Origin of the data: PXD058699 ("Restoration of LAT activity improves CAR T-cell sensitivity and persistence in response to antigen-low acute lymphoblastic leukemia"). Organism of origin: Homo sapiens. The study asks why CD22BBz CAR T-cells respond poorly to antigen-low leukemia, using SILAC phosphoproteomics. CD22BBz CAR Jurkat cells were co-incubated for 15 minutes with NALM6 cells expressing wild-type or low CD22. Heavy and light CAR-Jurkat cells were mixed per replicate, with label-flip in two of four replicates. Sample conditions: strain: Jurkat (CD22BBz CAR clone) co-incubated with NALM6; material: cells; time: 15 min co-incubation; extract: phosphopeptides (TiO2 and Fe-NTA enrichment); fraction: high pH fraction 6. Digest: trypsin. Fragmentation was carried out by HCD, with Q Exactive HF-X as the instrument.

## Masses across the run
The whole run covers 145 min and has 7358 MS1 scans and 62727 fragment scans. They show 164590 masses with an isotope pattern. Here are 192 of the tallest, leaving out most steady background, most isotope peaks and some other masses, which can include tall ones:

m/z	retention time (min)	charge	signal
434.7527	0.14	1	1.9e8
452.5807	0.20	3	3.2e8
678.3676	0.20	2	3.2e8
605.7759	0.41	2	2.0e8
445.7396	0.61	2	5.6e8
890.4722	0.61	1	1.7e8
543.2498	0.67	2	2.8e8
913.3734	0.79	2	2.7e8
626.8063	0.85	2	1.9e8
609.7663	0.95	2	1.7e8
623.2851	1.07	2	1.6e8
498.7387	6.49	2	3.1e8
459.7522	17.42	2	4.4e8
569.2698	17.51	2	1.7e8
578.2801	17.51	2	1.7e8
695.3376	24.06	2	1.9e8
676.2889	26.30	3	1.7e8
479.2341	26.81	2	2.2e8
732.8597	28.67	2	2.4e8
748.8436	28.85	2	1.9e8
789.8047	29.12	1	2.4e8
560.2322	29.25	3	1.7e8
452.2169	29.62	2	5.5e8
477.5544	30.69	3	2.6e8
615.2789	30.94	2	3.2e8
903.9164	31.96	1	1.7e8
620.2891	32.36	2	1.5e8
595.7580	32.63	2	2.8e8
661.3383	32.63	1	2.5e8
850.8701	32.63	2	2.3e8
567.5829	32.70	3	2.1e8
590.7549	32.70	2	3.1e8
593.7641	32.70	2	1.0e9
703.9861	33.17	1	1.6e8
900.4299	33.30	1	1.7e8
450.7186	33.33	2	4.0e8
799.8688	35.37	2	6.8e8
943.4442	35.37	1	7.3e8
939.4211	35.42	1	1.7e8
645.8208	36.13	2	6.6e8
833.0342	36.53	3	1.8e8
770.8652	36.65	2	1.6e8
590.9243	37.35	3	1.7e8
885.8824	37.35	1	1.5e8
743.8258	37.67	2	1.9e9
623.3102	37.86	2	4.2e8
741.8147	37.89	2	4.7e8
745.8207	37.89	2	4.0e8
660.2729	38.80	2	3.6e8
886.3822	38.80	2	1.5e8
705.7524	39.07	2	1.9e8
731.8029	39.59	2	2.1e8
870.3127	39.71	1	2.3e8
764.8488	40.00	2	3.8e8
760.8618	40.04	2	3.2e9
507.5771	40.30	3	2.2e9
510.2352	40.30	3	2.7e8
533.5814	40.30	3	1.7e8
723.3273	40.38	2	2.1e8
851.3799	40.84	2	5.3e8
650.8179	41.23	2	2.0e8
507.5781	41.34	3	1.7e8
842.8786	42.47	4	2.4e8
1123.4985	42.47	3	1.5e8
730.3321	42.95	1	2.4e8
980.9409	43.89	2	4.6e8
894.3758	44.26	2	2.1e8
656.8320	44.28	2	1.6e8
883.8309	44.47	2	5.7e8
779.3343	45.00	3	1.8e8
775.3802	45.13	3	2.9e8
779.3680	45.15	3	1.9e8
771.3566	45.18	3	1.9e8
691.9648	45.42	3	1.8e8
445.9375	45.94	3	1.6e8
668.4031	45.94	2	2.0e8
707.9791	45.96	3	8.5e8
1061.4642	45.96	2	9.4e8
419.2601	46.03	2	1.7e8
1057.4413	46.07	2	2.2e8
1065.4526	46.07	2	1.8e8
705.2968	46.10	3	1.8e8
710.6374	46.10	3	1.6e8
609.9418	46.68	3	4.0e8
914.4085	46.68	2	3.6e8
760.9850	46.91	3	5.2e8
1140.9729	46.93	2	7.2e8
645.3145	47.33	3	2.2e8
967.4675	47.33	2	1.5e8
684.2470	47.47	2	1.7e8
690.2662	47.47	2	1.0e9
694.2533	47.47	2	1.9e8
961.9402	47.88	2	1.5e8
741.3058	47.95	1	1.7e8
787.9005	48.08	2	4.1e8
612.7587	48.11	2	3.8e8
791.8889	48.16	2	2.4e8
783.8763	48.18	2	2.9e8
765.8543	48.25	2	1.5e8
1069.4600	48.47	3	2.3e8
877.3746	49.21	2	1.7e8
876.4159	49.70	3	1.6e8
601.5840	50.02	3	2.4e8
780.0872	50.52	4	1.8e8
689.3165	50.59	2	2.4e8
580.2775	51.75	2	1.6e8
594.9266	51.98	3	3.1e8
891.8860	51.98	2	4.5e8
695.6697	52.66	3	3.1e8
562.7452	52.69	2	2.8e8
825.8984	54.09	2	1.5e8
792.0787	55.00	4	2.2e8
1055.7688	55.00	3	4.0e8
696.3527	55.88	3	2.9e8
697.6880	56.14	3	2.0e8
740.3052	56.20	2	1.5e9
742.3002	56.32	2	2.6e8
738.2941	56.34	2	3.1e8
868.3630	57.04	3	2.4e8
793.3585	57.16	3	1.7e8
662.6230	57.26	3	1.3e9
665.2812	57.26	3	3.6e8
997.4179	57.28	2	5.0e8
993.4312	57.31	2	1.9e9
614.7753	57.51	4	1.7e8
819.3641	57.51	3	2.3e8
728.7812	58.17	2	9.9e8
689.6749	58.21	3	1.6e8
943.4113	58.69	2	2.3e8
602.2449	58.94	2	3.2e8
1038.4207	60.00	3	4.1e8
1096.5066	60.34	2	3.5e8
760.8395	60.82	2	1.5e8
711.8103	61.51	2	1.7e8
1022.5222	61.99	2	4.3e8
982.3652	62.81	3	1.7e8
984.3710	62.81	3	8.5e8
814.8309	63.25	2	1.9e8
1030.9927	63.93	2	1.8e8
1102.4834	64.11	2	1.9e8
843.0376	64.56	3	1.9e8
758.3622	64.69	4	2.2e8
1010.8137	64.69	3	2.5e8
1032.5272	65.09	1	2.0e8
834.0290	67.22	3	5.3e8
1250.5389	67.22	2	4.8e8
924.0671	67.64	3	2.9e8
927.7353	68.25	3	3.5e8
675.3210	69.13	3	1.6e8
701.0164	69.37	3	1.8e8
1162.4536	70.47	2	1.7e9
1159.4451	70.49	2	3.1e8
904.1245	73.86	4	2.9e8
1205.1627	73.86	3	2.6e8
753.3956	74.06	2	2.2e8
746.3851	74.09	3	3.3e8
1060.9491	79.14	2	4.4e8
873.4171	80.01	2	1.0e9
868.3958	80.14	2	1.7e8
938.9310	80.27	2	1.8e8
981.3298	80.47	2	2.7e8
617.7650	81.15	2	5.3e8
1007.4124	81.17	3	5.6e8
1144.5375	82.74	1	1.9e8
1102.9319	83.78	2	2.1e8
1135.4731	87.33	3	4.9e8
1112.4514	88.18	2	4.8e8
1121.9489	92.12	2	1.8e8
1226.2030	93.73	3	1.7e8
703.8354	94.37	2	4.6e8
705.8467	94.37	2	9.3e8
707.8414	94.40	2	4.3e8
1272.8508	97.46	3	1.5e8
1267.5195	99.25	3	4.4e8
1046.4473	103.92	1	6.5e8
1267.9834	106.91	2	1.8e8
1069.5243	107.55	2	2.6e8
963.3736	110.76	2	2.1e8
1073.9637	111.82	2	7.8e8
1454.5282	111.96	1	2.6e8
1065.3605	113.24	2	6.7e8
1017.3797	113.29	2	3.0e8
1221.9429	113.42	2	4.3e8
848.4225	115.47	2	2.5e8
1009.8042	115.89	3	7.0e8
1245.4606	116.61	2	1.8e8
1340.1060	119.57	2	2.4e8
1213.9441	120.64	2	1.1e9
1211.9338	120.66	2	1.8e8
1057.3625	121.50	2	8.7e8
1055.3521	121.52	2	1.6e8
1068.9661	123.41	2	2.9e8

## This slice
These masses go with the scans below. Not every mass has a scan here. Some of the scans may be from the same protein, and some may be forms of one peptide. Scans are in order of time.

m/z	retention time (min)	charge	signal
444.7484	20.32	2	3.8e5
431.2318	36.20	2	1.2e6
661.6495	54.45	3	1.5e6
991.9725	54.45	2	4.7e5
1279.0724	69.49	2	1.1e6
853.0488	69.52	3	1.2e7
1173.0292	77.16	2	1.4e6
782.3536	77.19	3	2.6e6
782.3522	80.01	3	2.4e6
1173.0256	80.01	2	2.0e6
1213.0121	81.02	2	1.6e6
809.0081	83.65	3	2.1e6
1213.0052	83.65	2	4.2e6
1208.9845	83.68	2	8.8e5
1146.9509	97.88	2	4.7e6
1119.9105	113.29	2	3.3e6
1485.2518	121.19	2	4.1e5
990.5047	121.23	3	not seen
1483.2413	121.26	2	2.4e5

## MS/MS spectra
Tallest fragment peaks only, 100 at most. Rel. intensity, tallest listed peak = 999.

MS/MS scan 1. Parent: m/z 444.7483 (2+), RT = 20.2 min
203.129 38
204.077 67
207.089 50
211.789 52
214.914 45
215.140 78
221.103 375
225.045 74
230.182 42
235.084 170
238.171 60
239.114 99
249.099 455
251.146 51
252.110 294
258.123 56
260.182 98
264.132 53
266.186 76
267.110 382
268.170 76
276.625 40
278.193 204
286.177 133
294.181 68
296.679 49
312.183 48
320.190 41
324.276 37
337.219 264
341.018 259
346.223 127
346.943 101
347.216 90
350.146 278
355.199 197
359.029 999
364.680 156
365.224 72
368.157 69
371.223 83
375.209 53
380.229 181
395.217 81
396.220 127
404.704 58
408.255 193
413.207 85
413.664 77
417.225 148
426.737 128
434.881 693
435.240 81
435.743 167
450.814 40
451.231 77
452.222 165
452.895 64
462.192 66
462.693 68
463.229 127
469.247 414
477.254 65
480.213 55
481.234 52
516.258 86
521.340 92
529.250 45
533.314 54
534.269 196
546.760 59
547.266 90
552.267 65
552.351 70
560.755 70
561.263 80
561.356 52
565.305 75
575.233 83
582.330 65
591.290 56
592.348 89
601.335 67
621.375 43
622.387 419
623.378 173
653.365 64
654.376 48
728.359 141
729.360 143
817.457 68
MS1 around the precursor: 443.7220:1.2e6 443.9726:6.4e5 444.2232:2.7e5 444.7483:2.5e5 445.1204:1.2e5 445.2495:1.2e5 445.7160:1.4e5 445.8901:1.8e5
Ion assignments: 249.099 b2-H2O | 622.387 y5 | 267.110 b2 | 350.146 b3-H2O | 337.219 y2 | 534.269 b5-H2O | 408.255 y3 | 380.229 y6^2 | 435.743 prec-H2O^2 | 286.177 int TLA | 463.229 b4-H2O | 239.114 a2 | 521.340 y4 | 371.223 y6-H2O^2 | 368.157 b3 | 320.190 y2-NH3
Best hit: EHTLAWK(+4) 99%

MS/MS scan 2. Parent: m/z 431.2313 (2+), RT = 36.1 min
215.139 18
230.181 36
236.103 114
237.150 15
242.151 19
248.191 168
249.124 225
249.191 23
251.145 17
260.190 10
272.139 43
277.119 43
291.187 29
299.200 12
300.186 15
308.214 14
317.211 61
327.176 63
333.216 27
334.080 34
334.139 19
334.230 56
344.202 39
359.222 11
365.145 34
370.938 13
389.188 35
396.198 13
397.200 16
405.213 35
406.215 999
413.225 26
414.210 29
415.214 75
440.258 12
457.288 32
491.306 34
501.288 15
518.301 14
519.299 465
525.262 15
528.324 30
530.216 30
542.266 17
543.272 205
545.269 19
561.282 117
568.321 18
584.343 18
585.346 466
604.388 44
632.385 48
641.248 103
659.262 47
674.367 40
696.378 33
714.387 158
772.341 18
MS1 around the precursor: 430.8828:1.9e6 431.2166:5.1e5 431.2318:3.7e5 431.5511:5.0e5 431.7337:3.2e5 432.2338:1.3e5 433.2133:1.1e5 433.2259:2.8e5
Ion assignments: 585.346 y5 | 249.124 a2 | 714.387 y6 | 327.176 y2-NH3 | 277.119 b2 | 344.202 y2 | 405.213 int GAIY | 696.378 y6-H2O | 457.288 y3 | 528.324 y4 | 242.151 int GAI | 334.139 b3 | 568.321 y5-NH3 | 440.258 y3-NH3
Best hit: FEGAIYR(+6) 99%

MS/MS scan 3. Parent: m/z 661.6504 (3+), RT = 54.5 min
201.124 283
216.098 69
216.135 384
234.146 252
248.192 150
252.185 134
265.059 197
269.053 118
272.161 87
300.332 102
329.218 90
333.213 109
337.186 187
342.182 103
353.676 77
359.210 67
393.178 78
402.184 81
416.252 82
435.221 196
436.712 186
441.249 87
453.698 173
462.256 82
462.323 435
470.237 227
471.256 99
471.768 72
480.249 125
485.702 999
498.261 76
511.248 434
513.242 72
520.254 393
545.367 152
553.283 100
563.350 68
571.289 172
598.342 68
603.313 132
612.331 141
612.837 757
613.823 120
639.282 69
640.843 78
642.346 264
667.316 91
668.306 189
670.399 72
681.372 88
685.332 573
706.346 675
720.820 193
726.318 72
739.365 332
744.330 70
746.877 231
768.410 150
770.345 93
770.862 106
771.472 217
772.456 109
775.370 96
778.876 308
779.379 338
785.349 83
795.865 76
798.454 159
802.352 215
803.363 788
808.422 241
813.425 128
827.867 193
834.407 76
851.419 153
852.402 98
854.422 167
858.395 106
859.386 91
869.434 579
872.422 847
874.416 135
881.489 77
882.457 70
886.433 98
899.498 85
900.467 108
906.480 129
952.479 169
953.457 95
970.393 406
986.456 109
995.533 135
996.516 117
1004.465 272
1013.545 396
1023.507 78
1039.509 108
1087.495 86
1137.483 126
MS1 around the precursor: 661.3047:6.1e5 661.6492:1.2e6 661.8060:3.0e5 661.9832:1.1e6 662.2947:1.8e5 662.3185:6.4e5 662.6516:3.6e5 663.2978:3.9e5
Ion assignments: 485.702 y8^2 | 872.422 y8-H3PO4 | 706.346 y6 | 685.332 int PPFQTN | 970.393 y8 | 1013.545 b9 | 216.135 y2-H2O | 779.379 y14-H3PO4^2 13C | 778.876 y14-H3PO4^2 | 201.124 b2 | 642.346 y6-CH4SO | 234.146 y2 | 470.237 int PPFQ | 827.867 y14^2 | 436.712 y8-H3PO4^2 | 571.289 int PPFQT | 798.454 b7 | 995.533 b9-H2O | 480.249 y4 | 996.516 b9-NH3 | 333.213 y3 | 986.456 y9-H3PO4 | 342.182 int PPF | 886.433 y16-H3PO4^2 | 775.370 y7-H3PO4 | 329.218 b3 | 441.249 b8-H2O^2 | 899.498 b8 | 416.252 y4-CH4SO | 353.676 y6^2 | 881.489 b8-H2O | 795.865 y14-CH4SO^2 | 670.399 b6
Best hit: LSKPPFQTNPS(ph)PEM(ox)VSK 99%

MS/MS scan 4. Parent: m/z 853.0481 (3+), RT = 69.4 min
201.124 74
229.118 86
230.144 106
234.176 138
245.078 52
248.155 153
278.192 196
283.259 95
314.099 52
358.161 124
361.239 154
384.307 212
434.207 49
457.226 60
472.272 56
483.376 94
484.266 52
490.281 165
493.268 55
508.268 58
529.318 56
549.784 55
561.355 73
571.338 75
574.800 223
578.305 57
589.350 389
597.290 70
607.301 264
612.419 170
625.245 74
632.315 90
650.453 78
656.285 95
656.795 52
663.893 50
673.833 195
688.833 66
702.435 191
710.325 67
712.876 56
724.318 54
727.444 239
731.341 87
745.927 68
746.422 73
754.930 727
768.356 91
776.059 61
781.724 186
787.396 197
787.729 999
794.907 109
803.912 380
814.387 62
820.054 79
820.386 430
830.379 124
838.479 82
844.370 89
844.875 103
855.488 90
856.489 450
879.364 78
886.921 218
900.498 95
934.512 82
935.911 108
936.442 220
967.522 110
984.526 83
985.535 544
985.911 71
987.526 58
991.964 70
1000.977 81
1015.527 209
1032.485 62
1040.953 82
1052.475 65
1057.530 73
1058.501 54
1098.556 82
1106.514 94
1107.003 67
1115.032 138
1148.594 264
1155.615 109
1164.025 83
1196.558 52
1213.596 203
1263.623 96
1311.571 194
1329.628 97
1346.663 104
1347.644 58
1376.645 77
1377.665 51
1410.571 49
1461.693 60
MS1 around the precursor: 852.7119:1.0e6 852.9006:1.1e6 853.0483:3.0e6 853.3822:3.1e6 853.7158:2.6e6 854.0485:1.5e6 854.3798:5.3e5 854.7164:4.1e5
Ion assignments: 985.535 y8 | 856.489 y7 | 820.386 prec-H3PO4^3 | 589.350 b5 | 1148.594 y9 | 727.444 y6 | 574.800 y9^2 | 384.307 y3 | 1015.527 b9-H3PO4 | 673.833 y11-H3PO4^2 | 1311.571 b11-H3PO4 | 702.435 b6 | 612.419 y5 | 490.281 b4 | 361.239 b3 | 248.155 b2 | 234.176 int TK(+4) | 358.161 int DIE | 967.522 y8-H2O | 935.911 y15-H3PO4^2 | 230.144 b2-H2O | 1346.663 y11-H3PO4 | 1263.623 y10 | 656.285 b11-H3PO4^2 | 283.259 y2 | 900.498 b8-H3PO4 | 483.376 y4 | 1106.514 y18-H3PO4^2 | 632.315 y10^2 | 731.341 y12-H3PO4^2 | 229.118 int DI | 1164.025 y19-H3PO4^2 | 838.479 y7-H2O | 879.364 y14-H3PO4^2 | 571.338 b5-H2O | 201.124 int VT | 561.355 a5 | 1461.693 y12-H3PO4 | 508.268 b9-H3PO4^2 | 472.272 b4-H2O | 493.268 y8^2 | 245.078 int ED | 484.266 y8-H2O^2
Best hit: K(+4)DIEVLS(ph)EDT(ph)DYEEDEVTK(+4)K(+4) 99%

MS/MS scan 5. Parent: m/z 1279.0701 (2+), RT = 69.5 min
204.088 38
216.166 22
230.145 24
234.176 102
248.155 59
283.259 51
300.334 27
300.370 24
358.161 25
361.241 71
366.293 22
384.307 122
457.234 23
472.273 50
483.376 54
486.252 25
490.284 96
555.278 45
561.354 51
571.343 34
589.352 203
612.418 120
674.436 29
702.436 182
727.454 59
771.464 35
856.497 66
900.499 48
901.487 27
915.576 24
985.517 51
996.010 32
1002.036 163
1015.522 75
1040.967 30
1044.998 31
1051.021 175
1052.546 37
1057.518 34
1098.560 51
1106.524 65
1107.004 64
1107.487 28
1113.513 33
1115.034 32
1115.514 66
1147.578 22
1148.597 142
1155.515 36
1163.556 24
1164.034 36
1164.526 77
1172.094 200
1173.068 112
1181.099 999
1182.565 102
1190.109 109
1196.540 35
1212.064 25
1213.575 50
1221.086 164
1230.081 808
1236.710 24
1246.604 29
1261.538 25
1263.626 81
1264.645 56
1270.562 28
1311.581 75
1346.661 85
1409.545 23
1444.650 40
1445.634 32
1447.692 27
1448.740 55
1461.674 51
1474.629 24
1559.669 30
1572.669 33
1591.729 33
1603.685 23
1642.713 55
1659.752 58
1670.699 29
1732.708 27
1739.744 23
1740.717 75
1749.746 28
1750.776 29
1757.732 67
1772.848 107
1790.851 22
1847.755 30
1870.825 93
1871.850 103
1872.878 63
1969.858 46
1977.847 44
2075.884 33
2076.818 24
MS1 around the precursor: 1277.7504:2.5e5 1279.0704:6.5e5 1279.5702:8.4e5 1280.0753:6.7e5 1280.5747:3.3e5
Same neutral mass as scan 4, at another charge and at about the same time. Shared peaks include that scan's y2, y3, y4, y5, y6, y7, y9 and y10.
Ion assignments: 1230.081 prec-H3PO4^2 | 589.352 b5 | 702.436 b6 | 1148.597 y9 | 384.307 y3 | 612.418 y5 | 234.176 int TK(+4) | 490.284 b4 | 1870.825 y15-H3PO4 | 1346.661 y11-H3PO4 | 1263.626 y10 | 1164.526 y19-H3PO4^2 13C | 1015.522 b9-H3PO4 | 1311.581 b11-H3PO4 | 361.241 b3 | 1757.732 y14-H3PO4 | 856.497 y7 | 1106.524 y18-H3PO4^2 | 248.155 b2 | 727.454 y6 | 483.376 y4 | 561.354 a5 | 283.259 y2 | 1461.674 y12-H3PO4 | 472.273 b4-H2O | 900.499 b8-H3PO4 | 1444.650 y11 | 1164.034 y19-H3PO4^2 | 1155.515 y18^2 | 771.464 b7-H3PO4 | 1196.540 b10-H3PO4 | 571.343 b5-H2O | 2075.884 b17-H3PO4 | 1113.513 b9 | 1847.755 b15-H3PO4 | 1559.669 y12 | 1246.604 y10-NH3 | 1670.699 y13-H2O | 1270.562 prec-NH3^2 | 1732.708 b14-H3PO4 | 358.161 int DIE | 230.145 b2-H2O | 1474.629 b12-H3PO4 | 1603.685 b13-H3PO4 | 1409.545 b11 | 457.234 int DIEV | 366.293 y3-H2O | 216.166 int TK(+4)-H2O
Best hit: K(+4)DIEVLS(ph)EDT(ph)DYEEDEVTK(+4)K(+4) 99%

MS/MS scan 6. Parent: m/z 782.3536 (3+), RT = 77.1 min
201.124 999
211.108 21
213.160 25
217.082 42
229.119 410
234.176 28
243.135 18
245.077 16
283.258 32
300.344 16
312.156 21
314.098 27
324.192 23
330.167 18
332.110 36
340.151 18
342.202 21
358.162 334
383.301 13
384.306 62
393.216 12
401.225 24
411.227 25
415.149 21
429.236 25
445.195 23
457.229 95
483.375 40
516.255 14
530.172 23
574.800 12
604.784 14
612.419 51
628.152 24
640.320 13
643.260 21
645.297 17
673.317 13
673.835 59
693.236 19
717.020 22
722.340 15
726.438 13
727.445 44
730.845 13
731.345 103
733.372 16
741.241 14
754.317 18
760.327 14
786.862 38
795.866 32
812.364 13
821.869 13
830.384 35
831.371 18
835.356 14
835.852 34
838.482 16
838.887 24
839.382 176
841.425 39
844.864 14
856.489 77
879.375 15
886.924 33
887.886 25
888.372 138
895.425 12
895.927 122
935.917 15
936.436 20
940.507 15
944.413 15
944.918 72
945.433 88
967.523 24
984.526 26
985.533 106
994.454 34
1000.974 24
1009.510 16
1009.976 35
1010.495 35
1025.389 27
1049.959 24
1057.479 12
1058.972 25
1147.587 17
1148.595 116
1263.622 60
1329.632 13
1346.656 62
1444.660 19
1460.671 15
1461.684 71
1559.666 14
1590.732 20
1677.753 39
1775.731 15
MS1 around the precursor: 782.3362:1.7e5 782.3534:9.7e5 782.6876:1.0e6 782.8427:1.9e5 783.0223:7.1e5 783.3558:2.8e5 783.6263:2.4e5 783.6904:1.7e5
Relative to scan 4, this peptide measures about 212.08 Da lighter. Recurring here: scan 4's y4, y5, y6, y7, y8, y9, y9^2 and y10.
Ion assignments: 201.124 a2 | 229.119 b2 | 358.162 b3 | 839.382 y14-H3PO4^2 | 888.372 y14^2 | 895.927 y15-H3PO4^2 | 1148.595 y9 | 985.533 y8 | 731.345 y12-H3PO4^2 | 457.229 b4 | 856.489 y7 | 944.918 y15^2 | 1461.684 y12-H3PO4 | 384.306 y3 | 1346.656 y11-H3PO4 | 1263.622 y10 | 673.835 y11-H3PO4^2 | 612.419 y5 | 727.445 y6 | 217.082 int SE | 483.375 y4 | 1677.753 y14-H3PO4 | 332.110 int SED | 1009.976 y17-H3PO4^2 | 994.454 y16^2 | 835.852 y13-H2O^2 | 795.866 y13-H3PO4^2 | 283.258 y2 | 234.176 int TK(+4) | 314.098 int SED-H2O | 1058.972 y17^2 | 429.236 a4 | 213.160 int VL | 967.523 y8-H2O | 1049.959 y17-H2O^2 | 445.195 int LSED | 324.192 int IEV-H2O | 342.202 int IEV | 211.108 b2-H2O | 1590.732 y13-H3PO4 | 330.167 a3 | 340.151 b3-H2O | 243.135 int IE | 838.482 y7-H2O | 245.077 int ED | 1775.731 y14 | 935.917 y15-H2O^2 | 879.375 y14-H2O^2 | 1559.666 y12 | 844.864 y13^2 | 574.800 y9^2
Best hit: DIEVLSEDT(ph)DYEEDEVTK(+4)K(+4) 99%

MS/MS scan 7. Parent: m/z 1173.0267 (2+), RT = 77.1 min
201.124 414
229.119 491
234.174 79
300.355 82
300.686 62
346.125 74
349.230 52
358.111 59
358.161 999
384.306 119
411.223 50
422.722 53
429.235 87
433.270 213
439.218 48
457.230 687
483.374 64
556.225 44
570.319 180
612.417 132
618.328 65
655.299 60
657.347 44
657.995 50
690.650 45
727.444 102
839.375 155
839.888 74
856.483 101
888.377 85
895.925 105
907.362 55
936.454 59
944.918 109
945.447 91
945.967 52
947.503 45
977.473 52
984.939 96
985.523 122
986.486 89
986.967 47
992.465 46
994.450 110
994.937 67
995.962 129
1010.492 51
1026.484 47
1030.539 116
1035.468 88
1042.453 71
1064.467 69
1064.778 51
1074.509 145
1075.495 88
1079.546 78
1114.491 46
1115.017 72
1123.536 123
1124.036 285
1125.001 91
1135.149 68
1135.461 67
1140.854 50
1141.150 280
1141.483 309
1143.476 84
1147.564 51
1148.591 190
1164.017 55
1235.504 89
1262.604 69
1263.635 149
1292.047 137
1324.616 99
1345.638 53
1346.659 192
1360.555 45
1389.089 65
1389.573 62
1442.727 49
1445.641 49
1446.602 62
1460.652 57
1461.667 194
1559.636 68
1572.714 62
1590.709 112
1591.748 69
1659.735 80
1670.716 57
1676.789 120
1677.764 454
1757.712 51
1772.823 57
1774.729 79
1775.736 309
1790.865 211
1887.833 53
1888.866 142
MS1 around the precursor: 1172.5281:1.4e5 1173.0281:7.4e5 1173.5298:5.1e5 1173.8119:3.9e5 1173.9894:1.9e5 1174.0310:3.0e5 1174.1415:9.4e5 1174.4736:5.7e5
The same neutral mass as scan 6, in a different charge state and at about the same time. Recurring here: that scan's y7, y8, y9, y10, y14, y14^2, y15^2 and y16^2.
Ion assignments: 358.161 b3 | 457.230 b4 | 229.119 b2 | 1677.764 y14-H3PO4 | 201.124 a2 | 1775.736 y14 | 1124.036 prec-H3PO4^2 | 1790.865 y15-H3PO4 | 1461.667 y12-H3PO4 | 1346.659 y11-H3PO4 | 1148.591 y9 | 570.319 b5 | 839.375 y14-H3PO4^2 | 1263.635 y10 | 612.417 y5 | 985.523 y8 | 384.306 y3 | 1590.709 y13-H3PO4 | 994.450 y16^2 | 944.918 y15^2 | 895.925 y15-H3PO4^2 | 727.444 y6 | 856.483 y7 | 945.447 y16-H3PO4^2 | 429.235 a4 | 888.377 y14^2 | 234.174 int TK(+4) | 483.374 y4 | 1164.017 prec-H2O^2 | 1757.712 y14-H2O | 439.218 b4-H2O | 657.347 b6
Best hit: DIEVLSEDT(ph)DYEEDEVTK(+4)K(+4) 99%

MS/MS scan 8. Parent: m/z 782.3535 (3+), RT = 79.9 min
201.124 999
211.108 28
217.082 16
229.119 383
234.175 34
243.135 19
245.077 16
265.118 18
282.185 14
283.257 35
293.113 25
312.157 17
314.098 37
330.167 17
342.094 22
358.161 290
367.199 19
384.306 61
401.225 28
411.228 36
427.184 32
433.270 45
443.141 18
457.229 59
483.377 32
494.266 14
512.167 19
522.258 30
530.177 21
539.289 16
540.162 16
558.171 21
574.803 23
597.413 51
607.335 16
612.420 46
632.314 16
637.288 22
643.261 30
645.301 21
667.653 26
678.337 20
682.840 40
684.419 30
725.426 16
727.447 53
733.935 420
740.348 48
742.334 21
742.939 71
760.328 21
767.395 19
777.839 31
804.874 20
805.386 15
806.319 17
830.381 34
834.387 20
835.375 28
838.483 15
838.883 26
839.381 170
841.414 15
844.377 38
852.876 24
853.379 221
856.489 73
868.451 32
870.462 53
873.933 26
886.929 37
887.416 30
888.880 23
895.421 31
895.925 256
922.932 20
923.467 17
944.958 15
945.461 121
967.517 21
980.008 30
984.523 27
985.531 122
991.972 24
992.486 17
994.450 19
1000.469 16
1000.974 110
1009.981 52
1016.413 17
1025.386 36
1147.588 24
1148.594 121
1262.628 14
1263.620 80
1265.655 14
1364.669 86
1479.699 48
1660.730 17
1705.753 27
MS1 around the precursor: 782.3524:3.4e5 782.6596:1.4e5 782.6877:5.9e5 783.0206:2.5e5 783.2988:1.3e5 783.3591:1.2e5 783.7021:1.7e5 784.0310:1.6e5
The same neutral mass as scan 7, in a different charge state, but 3 min later. A modification may sit on another residue here, which would move the fragments between the two sites. The peaks in common include scan 7's y4, y5, y6, y7, y8, y9, y10 and y16^2.
Ion assignments: 201.124 a2 | 229.119 b2 | 358.161 b3 | 895.925 y15-H3PO4^2 | 839.381 y14-H3PO4^2 | 985.531 y8 | 1148.594 y9 | 945.461 y16-H3PO4^2 | 1364.669 y11 | 1263.620 y10 | 856.489 y7 | 384.306 y3 | 457.229 b4 | 727.447 y6 | 1009.981 y17-H3PO4^2 | 740.348 y12^2 | 1479.699 y12 | 612.420 y5 | 682.840 y11^2 | 283.257 y2 | 234.175 int TK(+4) | 483.377 y4 | 211.108 b2-H2O | 293.113 int YE | 574.803 y9^2 | 967.517 y8-H2O | 804.874 y13^2 | 243.135 int IE | 994.450 y16^2 | 265.118 int YE-CO | 330.167 a3 | 245.077 int ED | 217.082 int DT | 632.314 y10^2 | 838.483 y7-H2O
Best hit: DIEVLS(ph)EDTDYEEDEVTK(+4)K(+4) 99%

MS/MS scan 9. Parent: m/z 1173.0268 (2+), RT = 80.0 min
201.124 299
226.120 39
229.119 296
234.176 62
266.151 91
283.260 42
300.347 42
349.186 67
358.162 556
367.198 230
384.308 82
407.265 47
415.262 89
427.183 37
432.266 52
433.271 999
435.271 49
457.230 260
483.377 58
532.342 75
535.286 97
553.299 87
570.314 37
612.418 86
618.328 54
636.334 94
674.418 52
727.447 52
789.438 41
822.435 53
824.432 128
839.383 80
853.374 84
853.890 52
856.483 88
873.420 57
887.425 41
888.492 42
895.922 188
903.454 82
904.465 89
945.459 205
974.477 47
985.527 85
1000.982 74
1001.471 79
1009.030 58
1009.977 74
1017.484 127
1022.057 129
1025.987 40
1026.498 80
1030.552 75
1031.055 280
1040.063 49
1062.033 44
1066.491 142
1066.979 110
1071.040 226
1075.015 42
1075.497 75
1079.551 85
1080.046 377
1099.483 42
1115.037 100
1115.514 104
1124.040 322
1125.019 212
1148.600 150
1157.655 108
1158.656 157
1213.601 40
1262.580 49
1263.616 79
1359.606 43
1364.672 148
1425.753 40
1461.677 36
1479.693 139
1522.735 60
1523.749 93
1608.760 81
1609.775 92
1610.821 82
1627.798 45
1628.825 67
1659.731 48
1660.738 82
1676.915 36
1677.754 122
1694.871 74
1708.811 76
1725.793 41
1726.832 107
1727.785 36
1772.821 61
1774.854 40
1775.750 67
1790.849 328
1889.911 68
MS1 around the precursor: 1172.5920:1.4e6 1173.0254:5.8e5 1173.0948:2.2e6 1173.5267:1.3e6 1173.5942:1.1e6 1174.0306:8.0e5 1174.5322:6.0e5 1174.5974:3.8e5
Same neutral mass as scan 6, at another charge, but 3 min later. A modification may sit on another residue here, which would move the fragments between the two sites. Recurring here: scan 6's y4, y5, y6, y7, y8, y9, y10 and y14.
Ion assignments: 358.162 b3 | 1790.849 y15-H3PO4 | 1124.040 prec-H3PO4^2 | 201.124 a2 | 229.119 b2 | 457.230 b4 | 945.459 y16-H3PO4^2 | 895.922 y15-H3PO4^2 | 1148.600 y9 | 1364.672 y11 | 1479.693 y12 | 1677.754 y14-H3PO4 | 1115.514 y18^2 | 1609.775 y13 13C | 856.483 y7 | 612.418 y5 | 985.527 y8 | 384.308 y3 | 1608.760 y13 | 839.383 y14-H3PO4^2 | 1263.616 y10 | 1009.977 y17-H3PO4^2 | 1889.911 y16-H3PO4 | 1775.750 y14 | 483.377 y4 | 727.447 y6 | 283.260 y2 | 1099.483 b10-H3PO4 | 570.314 b5 | 1461.677 y12-H2O
Best hit: DIEVLS(ph)EDTDYEEDEVTK(+4)K(+4) 99%

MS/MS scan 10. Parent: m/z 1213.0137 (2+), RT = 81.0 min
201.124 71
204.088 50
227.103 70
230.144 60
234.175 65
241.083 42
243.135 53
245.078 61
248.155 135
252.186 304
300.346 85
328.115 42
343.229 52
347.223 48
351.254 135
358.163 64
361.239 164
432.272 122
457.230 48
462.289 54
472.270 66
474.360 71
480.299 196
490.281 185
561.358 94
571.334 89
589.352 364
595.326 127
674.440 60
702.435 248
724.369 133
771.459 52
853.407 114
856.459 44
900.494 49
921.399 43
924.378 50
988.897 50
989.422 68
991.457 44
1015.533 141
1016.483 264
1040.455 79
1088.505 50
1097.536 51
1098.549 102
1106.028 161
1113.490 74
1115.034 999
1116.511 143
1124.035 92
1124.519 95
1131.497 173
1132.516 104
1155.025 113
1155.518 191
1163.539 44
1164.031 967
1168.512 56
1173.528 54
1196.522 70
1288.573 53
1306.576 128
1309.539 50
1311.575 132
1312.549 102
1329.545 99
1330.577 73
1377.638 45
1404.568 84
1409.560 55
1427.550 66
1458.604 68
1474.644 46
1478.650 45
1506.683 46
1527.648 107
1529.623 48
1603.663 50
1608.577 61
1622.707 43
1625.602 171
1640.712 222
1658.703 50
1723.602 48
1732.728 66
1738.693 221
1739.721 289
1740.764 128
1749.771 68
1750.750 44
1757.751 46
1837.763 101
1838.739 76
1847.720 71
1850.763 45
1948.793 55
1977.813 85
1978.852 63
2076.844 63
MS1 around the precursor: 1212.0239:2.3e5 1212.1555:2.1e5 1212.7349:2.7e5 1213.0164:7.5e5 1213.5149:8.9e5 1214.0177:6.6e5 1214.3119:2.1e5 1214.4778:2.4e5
Against scan 4, this peptide measures about 132.11 Da lighter. Recurring here: scan 4's b2, b3, b4, b5 and b6. Shifted by that mass: that scan's y5 to 480.299 (y4 here), y6 to 595.326 (y5 here), y7 to 724.369 (y6 here), y8 to 853.407 (y7 here), y9 to 1016.483 (y8 here).
Ion assignments: 1164.031 prec-H3PO4^2 | 589.352 b5 | 252.186 y2 | 1016.483 y8 | 702.435 b6 | 1738.693 y14-H3PO4 | 480.299 y4 | 490.281 b4 | 1131.497 y9 | 1625.602 y13-H3PO4 | 361.239 b3 | 1015.533 b9-H3PO4 | 351.254 y3 | 248.155 b2 | 724.369 y6 | 1311.575 b11-H3PO4 | 595.326 y5 | 853.407 y7 | 1837.763 y15-H3PO4 | 1329.545 y11-H3PO4 | 561.358 a5 | 571.334 b5-H2O | 1040.455 y17-H3PO4^2 | 1113.490 b9 | 1847.720 b15-H3PO4 | 201.124 int VT | 1196.522 b10-H3PO4 | 1458.604 y12-H3PO4 | 472.270 b4-H2O | 1427.550 y11 | 1732.728 b14-H3PO4 | 234.175 y2-H2O | 358.163 int DIE | 245.078 int ED | 674.440 a6 | 230.144 b2-H2O | 1409.560 b11 | 462.289 y4-H2O | 243.135 int IE | 343.229 b3-H2O | 771.459 b7-H3PO4 | 924.378 b15-H3PO4^2 | 1603.663 b13-H3PO4 | 988.897 b16-H3PO4^2 | 900.494 b8-H3PO4 | 457.230 int DIEV | 1723.602 y13 | 1474.644 b12-H3PO4
Best hit: K(+4)DIEVLS(ph)EDT(ph)DYEEDEVTK(+4) 99%

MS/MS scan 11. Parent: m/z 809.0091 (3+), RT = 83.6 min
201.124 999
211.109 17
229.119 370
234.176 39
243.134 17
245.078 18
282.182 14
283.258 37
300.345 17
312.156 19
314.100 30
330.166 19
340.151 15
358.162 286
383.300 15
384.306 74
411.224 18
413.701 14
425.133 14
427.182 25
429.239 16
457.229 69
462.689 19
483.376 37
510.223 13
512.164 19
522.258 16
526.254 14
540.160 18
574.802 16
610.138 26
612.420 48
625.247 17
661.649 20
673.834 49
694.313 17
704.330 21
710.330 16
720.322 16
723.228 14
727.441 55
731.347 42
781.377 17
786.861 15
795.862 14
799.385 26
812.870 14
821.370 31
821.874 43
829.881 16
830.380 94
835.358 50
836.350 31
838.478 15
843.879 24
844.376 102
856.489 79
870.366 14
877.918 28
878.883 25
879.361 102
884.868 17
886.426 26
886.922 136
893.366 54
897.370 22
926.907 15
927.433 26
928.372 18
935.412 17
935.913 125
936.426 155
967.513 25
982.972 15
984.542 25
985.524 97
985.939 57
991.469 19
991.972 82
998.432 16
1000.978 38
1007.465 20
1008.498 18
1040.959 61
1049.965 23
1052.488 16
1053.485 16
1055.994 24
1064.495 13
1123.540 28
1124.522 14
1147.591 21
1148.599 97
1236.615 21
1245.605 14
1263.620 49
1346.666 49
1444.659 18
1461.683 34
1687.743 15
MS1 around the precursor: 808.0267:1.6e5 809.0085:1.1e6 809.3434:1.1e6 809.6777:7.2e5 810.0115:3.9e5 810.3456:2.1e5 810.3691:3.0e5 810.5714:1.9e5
Against scan 9, this peptide measures about 79.97 Da heavier. The peaks in common include that scan's y3, y4, y5, y6, y7, y8, y9 and y10.
Ion assignments: 201.124 a2 | 229.119 b2 | 358.162 b3 | 935.913 y15-H3PO4^2 | 879.361 y14-H3PO4^2 | 1148.599 y9 | 985.524 y8 | 856.489 y7 | 384.306 y3 | 457.229 b4 | 727.441 y6 | 1263.620 y10 | 1346.666 y11-H3PO4 | 673.834 y11-H3PO4^2 | 612.420 y5 | 731.347 y12-H3PO4^2 | 234.176 int TK(+4) | 283.258 y2 | 483.376 y4 | 1461.683 y12-H3PO4 | 836.350 y13-NH3^2 | 967.513 y8-H2O | 1049.965 y17-H3PO4^2 | 330.166 a3 | 245.078 int ED | 211.109 b2-H2O | 243.134 int IE | 574.802 y9^2 | 429.239 a4 | 340.151 b3-H2O | 838.478 y7-H2O | 795.862 y13-H3PO4^2 | 1245.605 y10-H2O
Best hit: DIEVLS(ph)EDT(ph)DYEEDEVTK(+4)K(+4) 99%

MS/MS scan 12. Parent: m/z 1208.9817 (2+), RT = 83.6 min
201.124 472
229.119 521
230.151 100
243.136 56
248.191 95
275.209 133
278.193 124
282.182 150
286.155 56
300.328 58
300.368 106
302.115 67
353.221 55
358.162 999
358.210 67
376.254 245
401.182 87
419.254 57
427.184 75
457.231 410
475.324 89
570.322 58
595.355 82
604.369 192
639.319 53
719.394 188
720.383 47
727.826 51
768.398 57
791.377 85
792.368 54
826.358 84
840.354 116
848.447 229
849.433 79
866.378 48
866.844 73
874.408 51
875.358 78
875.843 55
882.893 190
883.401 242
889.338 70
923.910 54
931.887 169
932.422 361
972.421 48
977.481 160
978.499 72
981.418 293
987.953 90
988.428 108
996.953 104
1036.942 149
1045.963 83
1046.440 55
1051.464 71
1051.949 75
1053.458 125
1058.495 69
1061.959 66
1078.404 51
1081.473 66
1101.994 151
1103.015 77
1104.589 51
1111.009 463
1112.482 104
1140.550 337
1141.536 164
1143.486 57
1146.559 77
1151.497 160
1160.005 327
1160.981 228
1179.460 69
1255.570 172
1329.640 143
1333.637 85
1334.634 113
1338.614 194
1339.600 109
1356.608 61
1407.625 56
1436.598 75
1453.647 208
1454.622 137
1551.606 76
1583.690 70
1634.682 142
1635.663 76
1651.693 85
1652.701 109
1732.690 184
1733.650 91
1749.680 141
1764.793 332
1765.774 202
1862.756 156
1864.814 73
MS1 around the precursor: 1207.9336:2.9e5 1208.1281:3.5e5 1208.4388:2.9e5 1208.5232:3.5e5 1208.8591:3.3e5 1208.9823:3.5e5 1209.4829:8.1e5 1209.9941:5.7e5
Against scan 11, this peptide measures about 8.06 Da lighter. The peaks in common include that scan's b2, b3 and b4. Moved by the same mass: scan 11's y2 to 275.209, y3 to 376.254, y4 to 475.324, y5 to 604.369, y6 to 719.394.
Ion assignments: 358.162 b3 | 229.119 b2 | 201.124 a2 | 457.231 b4 | 1140.550 y9 | 1160.005 prec-H3PO4^2 | 981.418 y16-H3PO4^2 | 376.254 y3 | 883.401 b8-H3PO4 | 848.447 y7 | 1453.647 y12-H3PO4 | 1338.614 y11-H3PO4 | 604.369 y5 | 719.394 y6 | 1255.570 y10 | 931.887 y15-H3PO4^2 | 977.481 y8 | 1862.756 y15-H3PO4 | 1749.680 y14-H3PO4 | 275.209 y2 | 230.151 int TK | 475.324 y4 | 1551.606 y12 | 1436.598 y11 | 1179.460 b10-H3PO4 | 570.322 b5 | 243.136 int IE
Best hit: DIEVLS(ph)EDT(ph)DYEEDEVTKK 99%

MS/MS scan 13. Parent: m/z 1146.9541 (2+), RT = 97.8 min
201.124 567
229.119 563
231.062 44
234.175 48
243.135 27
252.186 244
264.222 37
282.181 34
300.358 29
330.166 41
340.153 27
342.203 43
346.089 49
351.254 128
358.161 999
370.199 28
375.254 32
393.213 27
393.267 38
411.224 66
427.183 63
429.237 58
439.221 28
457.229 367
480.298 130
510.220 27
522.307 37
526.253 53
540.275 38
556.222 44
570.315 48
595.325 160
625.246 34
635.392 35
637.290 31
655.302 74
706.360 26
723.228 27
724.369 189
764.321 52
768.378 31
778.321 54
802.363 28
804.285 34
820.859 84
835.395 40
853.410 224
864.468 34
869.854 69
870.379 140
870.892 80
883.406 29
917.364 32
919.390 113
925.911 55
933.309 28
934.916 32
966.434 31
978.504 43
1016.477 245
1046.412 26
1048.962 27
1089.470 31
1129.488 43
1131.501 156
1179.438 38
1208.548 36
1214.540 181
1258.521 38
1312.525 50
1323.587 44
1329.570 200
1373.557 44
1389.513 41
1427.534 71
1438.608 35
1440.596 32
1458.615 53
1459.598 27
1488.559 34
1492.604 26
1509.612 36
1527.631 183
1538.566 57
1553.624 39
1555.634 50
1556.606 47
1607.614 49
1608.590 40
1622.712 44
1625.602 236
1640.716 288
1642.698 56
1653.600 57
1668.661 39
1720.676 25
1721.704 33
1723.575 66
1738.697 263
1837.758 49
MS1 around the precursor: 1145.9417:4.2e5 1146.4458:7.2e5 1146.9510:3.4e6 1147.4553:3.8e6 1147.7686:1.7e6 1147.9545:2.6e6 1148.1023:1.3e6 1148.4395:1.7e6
Against scan 8, this peptide measures about 52.15 Da lighter. Shared peaks include that scan's b2, b3 and b4. Moved by the same mass: that scan's y11 to 1312.525 (y10 here), y12 to 1427.534 (y11 here).
Ion assignments: 358.161 b3 | 201.124 a2 | 229.119 b2 | 457.229 b4 | 1738.697 y14-H3PO4 | 1016.477 y8 | 252.186 y2 | 1625.602 y13-H3PO4 | 853.410 y7 | 1329.570 y11-H3PO4 | 724.369 y6 | 1214.540 y10-H3PO4 | 595.325 y5 | 1131.501 y9 | 480.298 y4 | 351.254 y3 | 919.390 y15-H3PO4^2 | 1427.534 y11 | 869.854 y14-H3PO4^2 | 1723.575 y13 | 429.237 a4 | 1538.566 y12-H2O | 1458.615 y12-H3PO4 | 1312.525 y10 | 1837.758 y15-H3PO4 | 570.315 b5 | 234.175 y2-H2O | 342.203 int IEV | 330.166 a3 | 835.395 y7-H2O | 1179.438 b10-H3PO4 | 768.378 b7-H3PO4 | 883.406 b8-H3PO4 | 439.221 b4-H2O | 340.153 b3-H2O | 243.135 int IE | 706.360 y6-H2O
Best hit: DIEVLS(ph)EDT(ph)DYEEDEVTK(+4) 99%

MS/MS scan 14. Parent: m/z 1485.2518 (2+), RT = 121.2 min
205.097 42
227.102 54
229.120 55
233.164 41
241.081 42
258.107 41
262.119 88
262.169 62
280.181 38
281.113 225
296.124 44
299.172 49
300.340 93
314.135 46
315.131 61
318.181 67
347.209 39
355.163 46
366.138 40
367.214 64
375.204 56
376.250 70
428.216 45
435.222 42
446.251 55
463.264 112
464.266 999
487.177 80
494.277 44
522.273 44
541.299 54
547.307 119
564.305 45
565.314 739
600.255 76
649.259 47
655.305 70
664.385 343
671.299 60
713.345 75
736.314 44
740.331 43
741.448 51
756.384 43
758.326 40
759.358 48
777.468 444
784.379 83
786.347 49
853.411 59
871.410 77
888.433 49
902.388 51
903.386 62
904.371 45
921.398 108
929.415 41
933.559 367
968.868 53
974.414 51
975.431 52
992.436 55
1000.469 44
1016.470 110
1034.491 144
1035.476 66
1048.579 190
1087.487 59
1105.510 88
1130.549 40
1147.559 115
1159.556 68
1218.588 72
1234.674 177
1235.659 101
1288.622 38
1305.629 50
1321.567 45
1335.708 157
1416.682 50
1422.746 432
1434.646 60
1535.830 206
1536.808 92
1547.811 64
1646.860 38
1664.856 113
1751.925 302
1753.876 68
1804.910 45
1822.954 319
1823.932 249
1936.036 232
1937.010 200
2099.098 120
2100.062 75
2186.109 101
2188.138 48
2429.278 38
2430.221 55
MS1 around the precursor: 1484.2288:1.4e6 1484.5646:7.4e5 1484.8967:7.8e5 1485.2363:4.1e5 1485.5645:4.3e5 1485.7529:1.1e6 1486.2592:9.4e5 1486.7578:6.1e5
Ion assignments: 464.266 y4 | 565.314 y5 | 777.468 y7 | 1422.746 y13 | 933.559 y9 | 664.385 y6 | 1822.954 y17 | 1751.925 y16 | 1936.036 y18 | 1535.830 y14 | 1048.579 y10 | 1234.674 y11 | 1335.708 y12 | 1034.491 b10 | 2099.098 y19 | 547.307 y5-H2O | 1147.559 b11 | 1664.856 y15 | 1016.470 b10-H2O | 2186.109 y20 | 784.379 b8 | 871.410 b9 | 713.345 b7 | 1218.588 b12 | 367.214 y3 | 262.169 y2-H2O | 315.131 int GQE | 853.411 b9-H2O | 446.251 y4-H2O | 541.299 b5 | 1305.629 b13 | 1416.682 b14-H2O | 299.172 int LGQ | 314.135 int PSE | 428.216 int LGQE | 1804.910 y17-H2O | 296.124 int PSE-H2O | 435.222 int ASYL | 258.107 int QE | 1130.549 b11-NH3 | 1646.860 y15-H2O | 1288.622 b13-NH3 | 280.181 y2
Best hit: ILGQEGDASYLASEISTWDGVIVTPSEK(+4) 99%

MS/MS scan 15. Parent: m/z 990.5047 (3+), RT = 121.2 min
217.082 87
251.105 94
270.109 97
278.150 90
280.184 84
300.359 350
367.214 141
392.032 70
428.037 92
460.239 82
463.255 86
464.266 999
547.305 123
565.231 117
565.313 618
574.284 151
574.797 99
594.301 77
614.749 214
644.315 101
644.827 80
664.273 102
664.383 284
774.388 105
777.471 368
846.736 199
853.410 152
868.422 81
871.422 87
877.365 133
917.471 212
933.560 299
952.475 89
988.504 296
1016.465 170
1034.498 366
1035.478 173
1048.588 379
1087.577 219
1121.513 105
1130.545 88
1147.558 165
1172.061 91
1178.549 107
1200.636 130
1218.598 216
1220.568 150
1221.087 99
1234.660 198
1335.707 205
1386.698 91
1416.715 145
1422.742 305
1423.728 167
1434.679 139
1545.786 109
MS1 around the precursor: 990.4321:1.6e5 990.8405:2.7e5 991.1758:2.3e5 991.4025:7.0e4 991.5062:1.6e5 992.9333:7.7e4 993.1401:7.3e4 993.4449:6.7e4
The same neutral mass as scan 14, in a different charge state and at about the same time. The peaks in common include that scan's y5, y6, y7, y9, y10, y11, y12 and y13.
Ion assignments: 464.266 y4 | 565.313 y5 | 1048.588 y10 | 777.471 y7 | 1034.498 b10 | 1422.742 y13 | 933.560 y9 | 664.383 y6 | 1218.598 b12 | 1335.707 y12 | 1234.660 y11 | 1016.465 b10-H2O | 1147.558 b11 | 853.410 b9-H2O | 367.214 y3 | 1434.679 b14 | 547.305 y5-H2O | 251.105 int SY | 1130.545 b11-NH3 | 871.422 b9 | 217.082 int SE | 280.184 y2
Best hit: ILGQEGDASYLASEISTWDGVIVTPSEK(+4) 99%

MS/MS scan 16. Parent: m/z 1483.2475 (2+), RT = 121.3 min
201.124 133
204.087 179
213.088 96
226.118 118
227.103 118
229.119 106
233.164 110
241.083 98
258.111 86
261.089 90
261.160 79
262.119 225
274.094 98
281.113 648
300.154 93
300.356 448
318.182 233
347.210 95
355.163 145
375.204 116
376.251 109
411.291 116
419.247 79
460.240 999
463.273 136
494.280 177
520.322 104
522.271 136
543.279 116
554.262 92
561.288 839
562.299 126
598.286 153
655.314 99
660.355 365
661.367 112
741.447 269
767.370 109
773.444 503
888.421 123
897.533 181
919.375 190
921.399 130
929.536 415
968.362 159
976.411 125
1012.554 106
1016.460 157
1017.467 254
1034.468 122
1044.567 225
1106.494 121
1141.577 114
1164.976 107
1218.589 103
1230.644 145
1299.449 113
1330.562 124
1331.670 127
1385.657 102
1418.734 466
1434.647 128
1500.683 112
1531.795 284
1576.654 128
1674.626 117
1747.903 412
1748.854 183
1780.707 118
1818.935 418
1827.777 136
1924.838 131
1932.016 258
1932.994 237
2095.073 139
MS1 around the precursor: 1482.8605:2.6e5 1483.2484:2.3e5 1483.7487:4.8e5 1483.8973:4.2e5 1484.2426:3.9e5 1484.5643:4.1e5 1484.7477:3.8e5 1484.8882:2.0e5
Relative to scan 14, this peptide measures about 4.01 Da lighter. Recurring here: that scan's b10 and b12. Shifted by that mass: scan 14's y7 to 773.444, y9 to 929.536, y10 to 1044.567, y11 to 1230.644, y12 to 1331.670.
Ion assignments: 460.240 y4 | 561.288 y5 | 773.444 y7 | 1418.734 y13 | 1818.935 y17 | 929.536 y9 | 1747.903 y16 | 660.355 y6 | 1531.795 y14 | 1932.016 y18 | 1017.467 b10-NH3 | 1044.567 y10 | 1016.460 b10-H2O | 1230.644 y11 | 2095.073 y19 | 201.124 int IS | 1434.647 b14 | 1331.670 y12 | 1034.468 b10 | 543.279 y5-H2O | 767.370 b8-NH3 | 1218.589 b12 | 258.111 int QE
Best hit: ILGQEGDASYLASEISTWDGVIVTPSEK 99%

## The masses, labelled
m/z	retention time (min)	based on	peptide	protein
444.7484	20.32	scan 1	EHTLAWK(+4)	GART
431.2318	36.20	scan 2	FEGAIYR(+6)	GART
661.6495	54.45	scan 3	LSKPPFQTNPS(ph)PEM(ox)VSK	ARID4B
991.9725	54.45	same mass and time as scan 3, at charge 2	LSKPPFQTNPS(ph)PEM(ox)VSK	ARID4B
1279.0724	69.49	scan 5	K(+4)DIEVLS(ph)EDT(ph)DYEEDEVTK(+4)K(+4)	ARID4B
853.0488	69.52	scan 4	K(+4)DIEVLS(ph)EDT(ph)DYEEDEVTK(+4)K(+4)	ARID4B
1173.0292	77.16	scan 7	DIEVLSEDT(ph)DYEEDEVTK(+4)K(+4)	ARID4B
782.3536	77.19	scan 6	DIEVLSEDT(ph)DYEEDEVTK(+4)K(+4)	ARID4B
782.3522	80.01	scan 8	DIEVLS(ph)EDTDYEEDEVTK(+4)K(+4)	ARID4B
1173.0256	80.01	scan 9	DIEVLS(ph)EDTDYEEDEVTK(+4)K(+4)	ARID4B
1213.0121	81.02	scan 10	K(+4)DIEVLS(ph)EDT(ph)DYEEDEVTK(+4)	ARID4B
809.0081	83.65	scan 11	DIEVLS(ph)EDT(ph)DYEEDEVTK(+4)K(+4)	ARID4B
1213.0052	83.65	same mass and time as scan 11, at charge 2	DIEVLS(ph)EDT(ph)DYEEDEVTK(+4)K(+4)	ARID4B
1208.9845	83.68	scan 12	DIEVLS(ph)EDT(ph)DYEEDEVTKK	ARID4B
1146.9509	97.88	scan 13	DIEVLS(ph)EDT(ph)DYEEDEVTK(+4)	ARID4B
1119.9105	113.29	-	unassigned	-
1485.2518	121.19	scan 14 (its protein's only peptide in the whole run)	ILGQEGDASYLASEISTWDGVIVTPSEK(+4)	ILF2 (rests on one peptide)
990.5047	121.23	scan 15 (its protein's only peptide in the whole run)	ILGQEGDASYLASEISTWDGVIVTPSEK(+4)	ILF2 (rests on one peptide)
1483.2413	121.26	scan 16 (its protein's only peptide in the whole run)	ILGQEGDASYLASEISTWDGVIVTPSEK	ILF2 (rests on one peptide)

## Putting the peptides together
- Scans 1 and 2: 2 peptides of Trifunctional purine biosynthetic protein adenosine-3 (GART, P22102). These scans cover residues 14-20 and 412-418 of its 1010 residues.
- Scans 3, 4, 5, 6, 7, 8, 9, 10, 11, 12 and 13: 5 peptides of AT-rich interactive domain-containing protein 4B (ARID4B, Q4LE39). These scans cover residues 665-681 and 784-803 of its 1312 residues.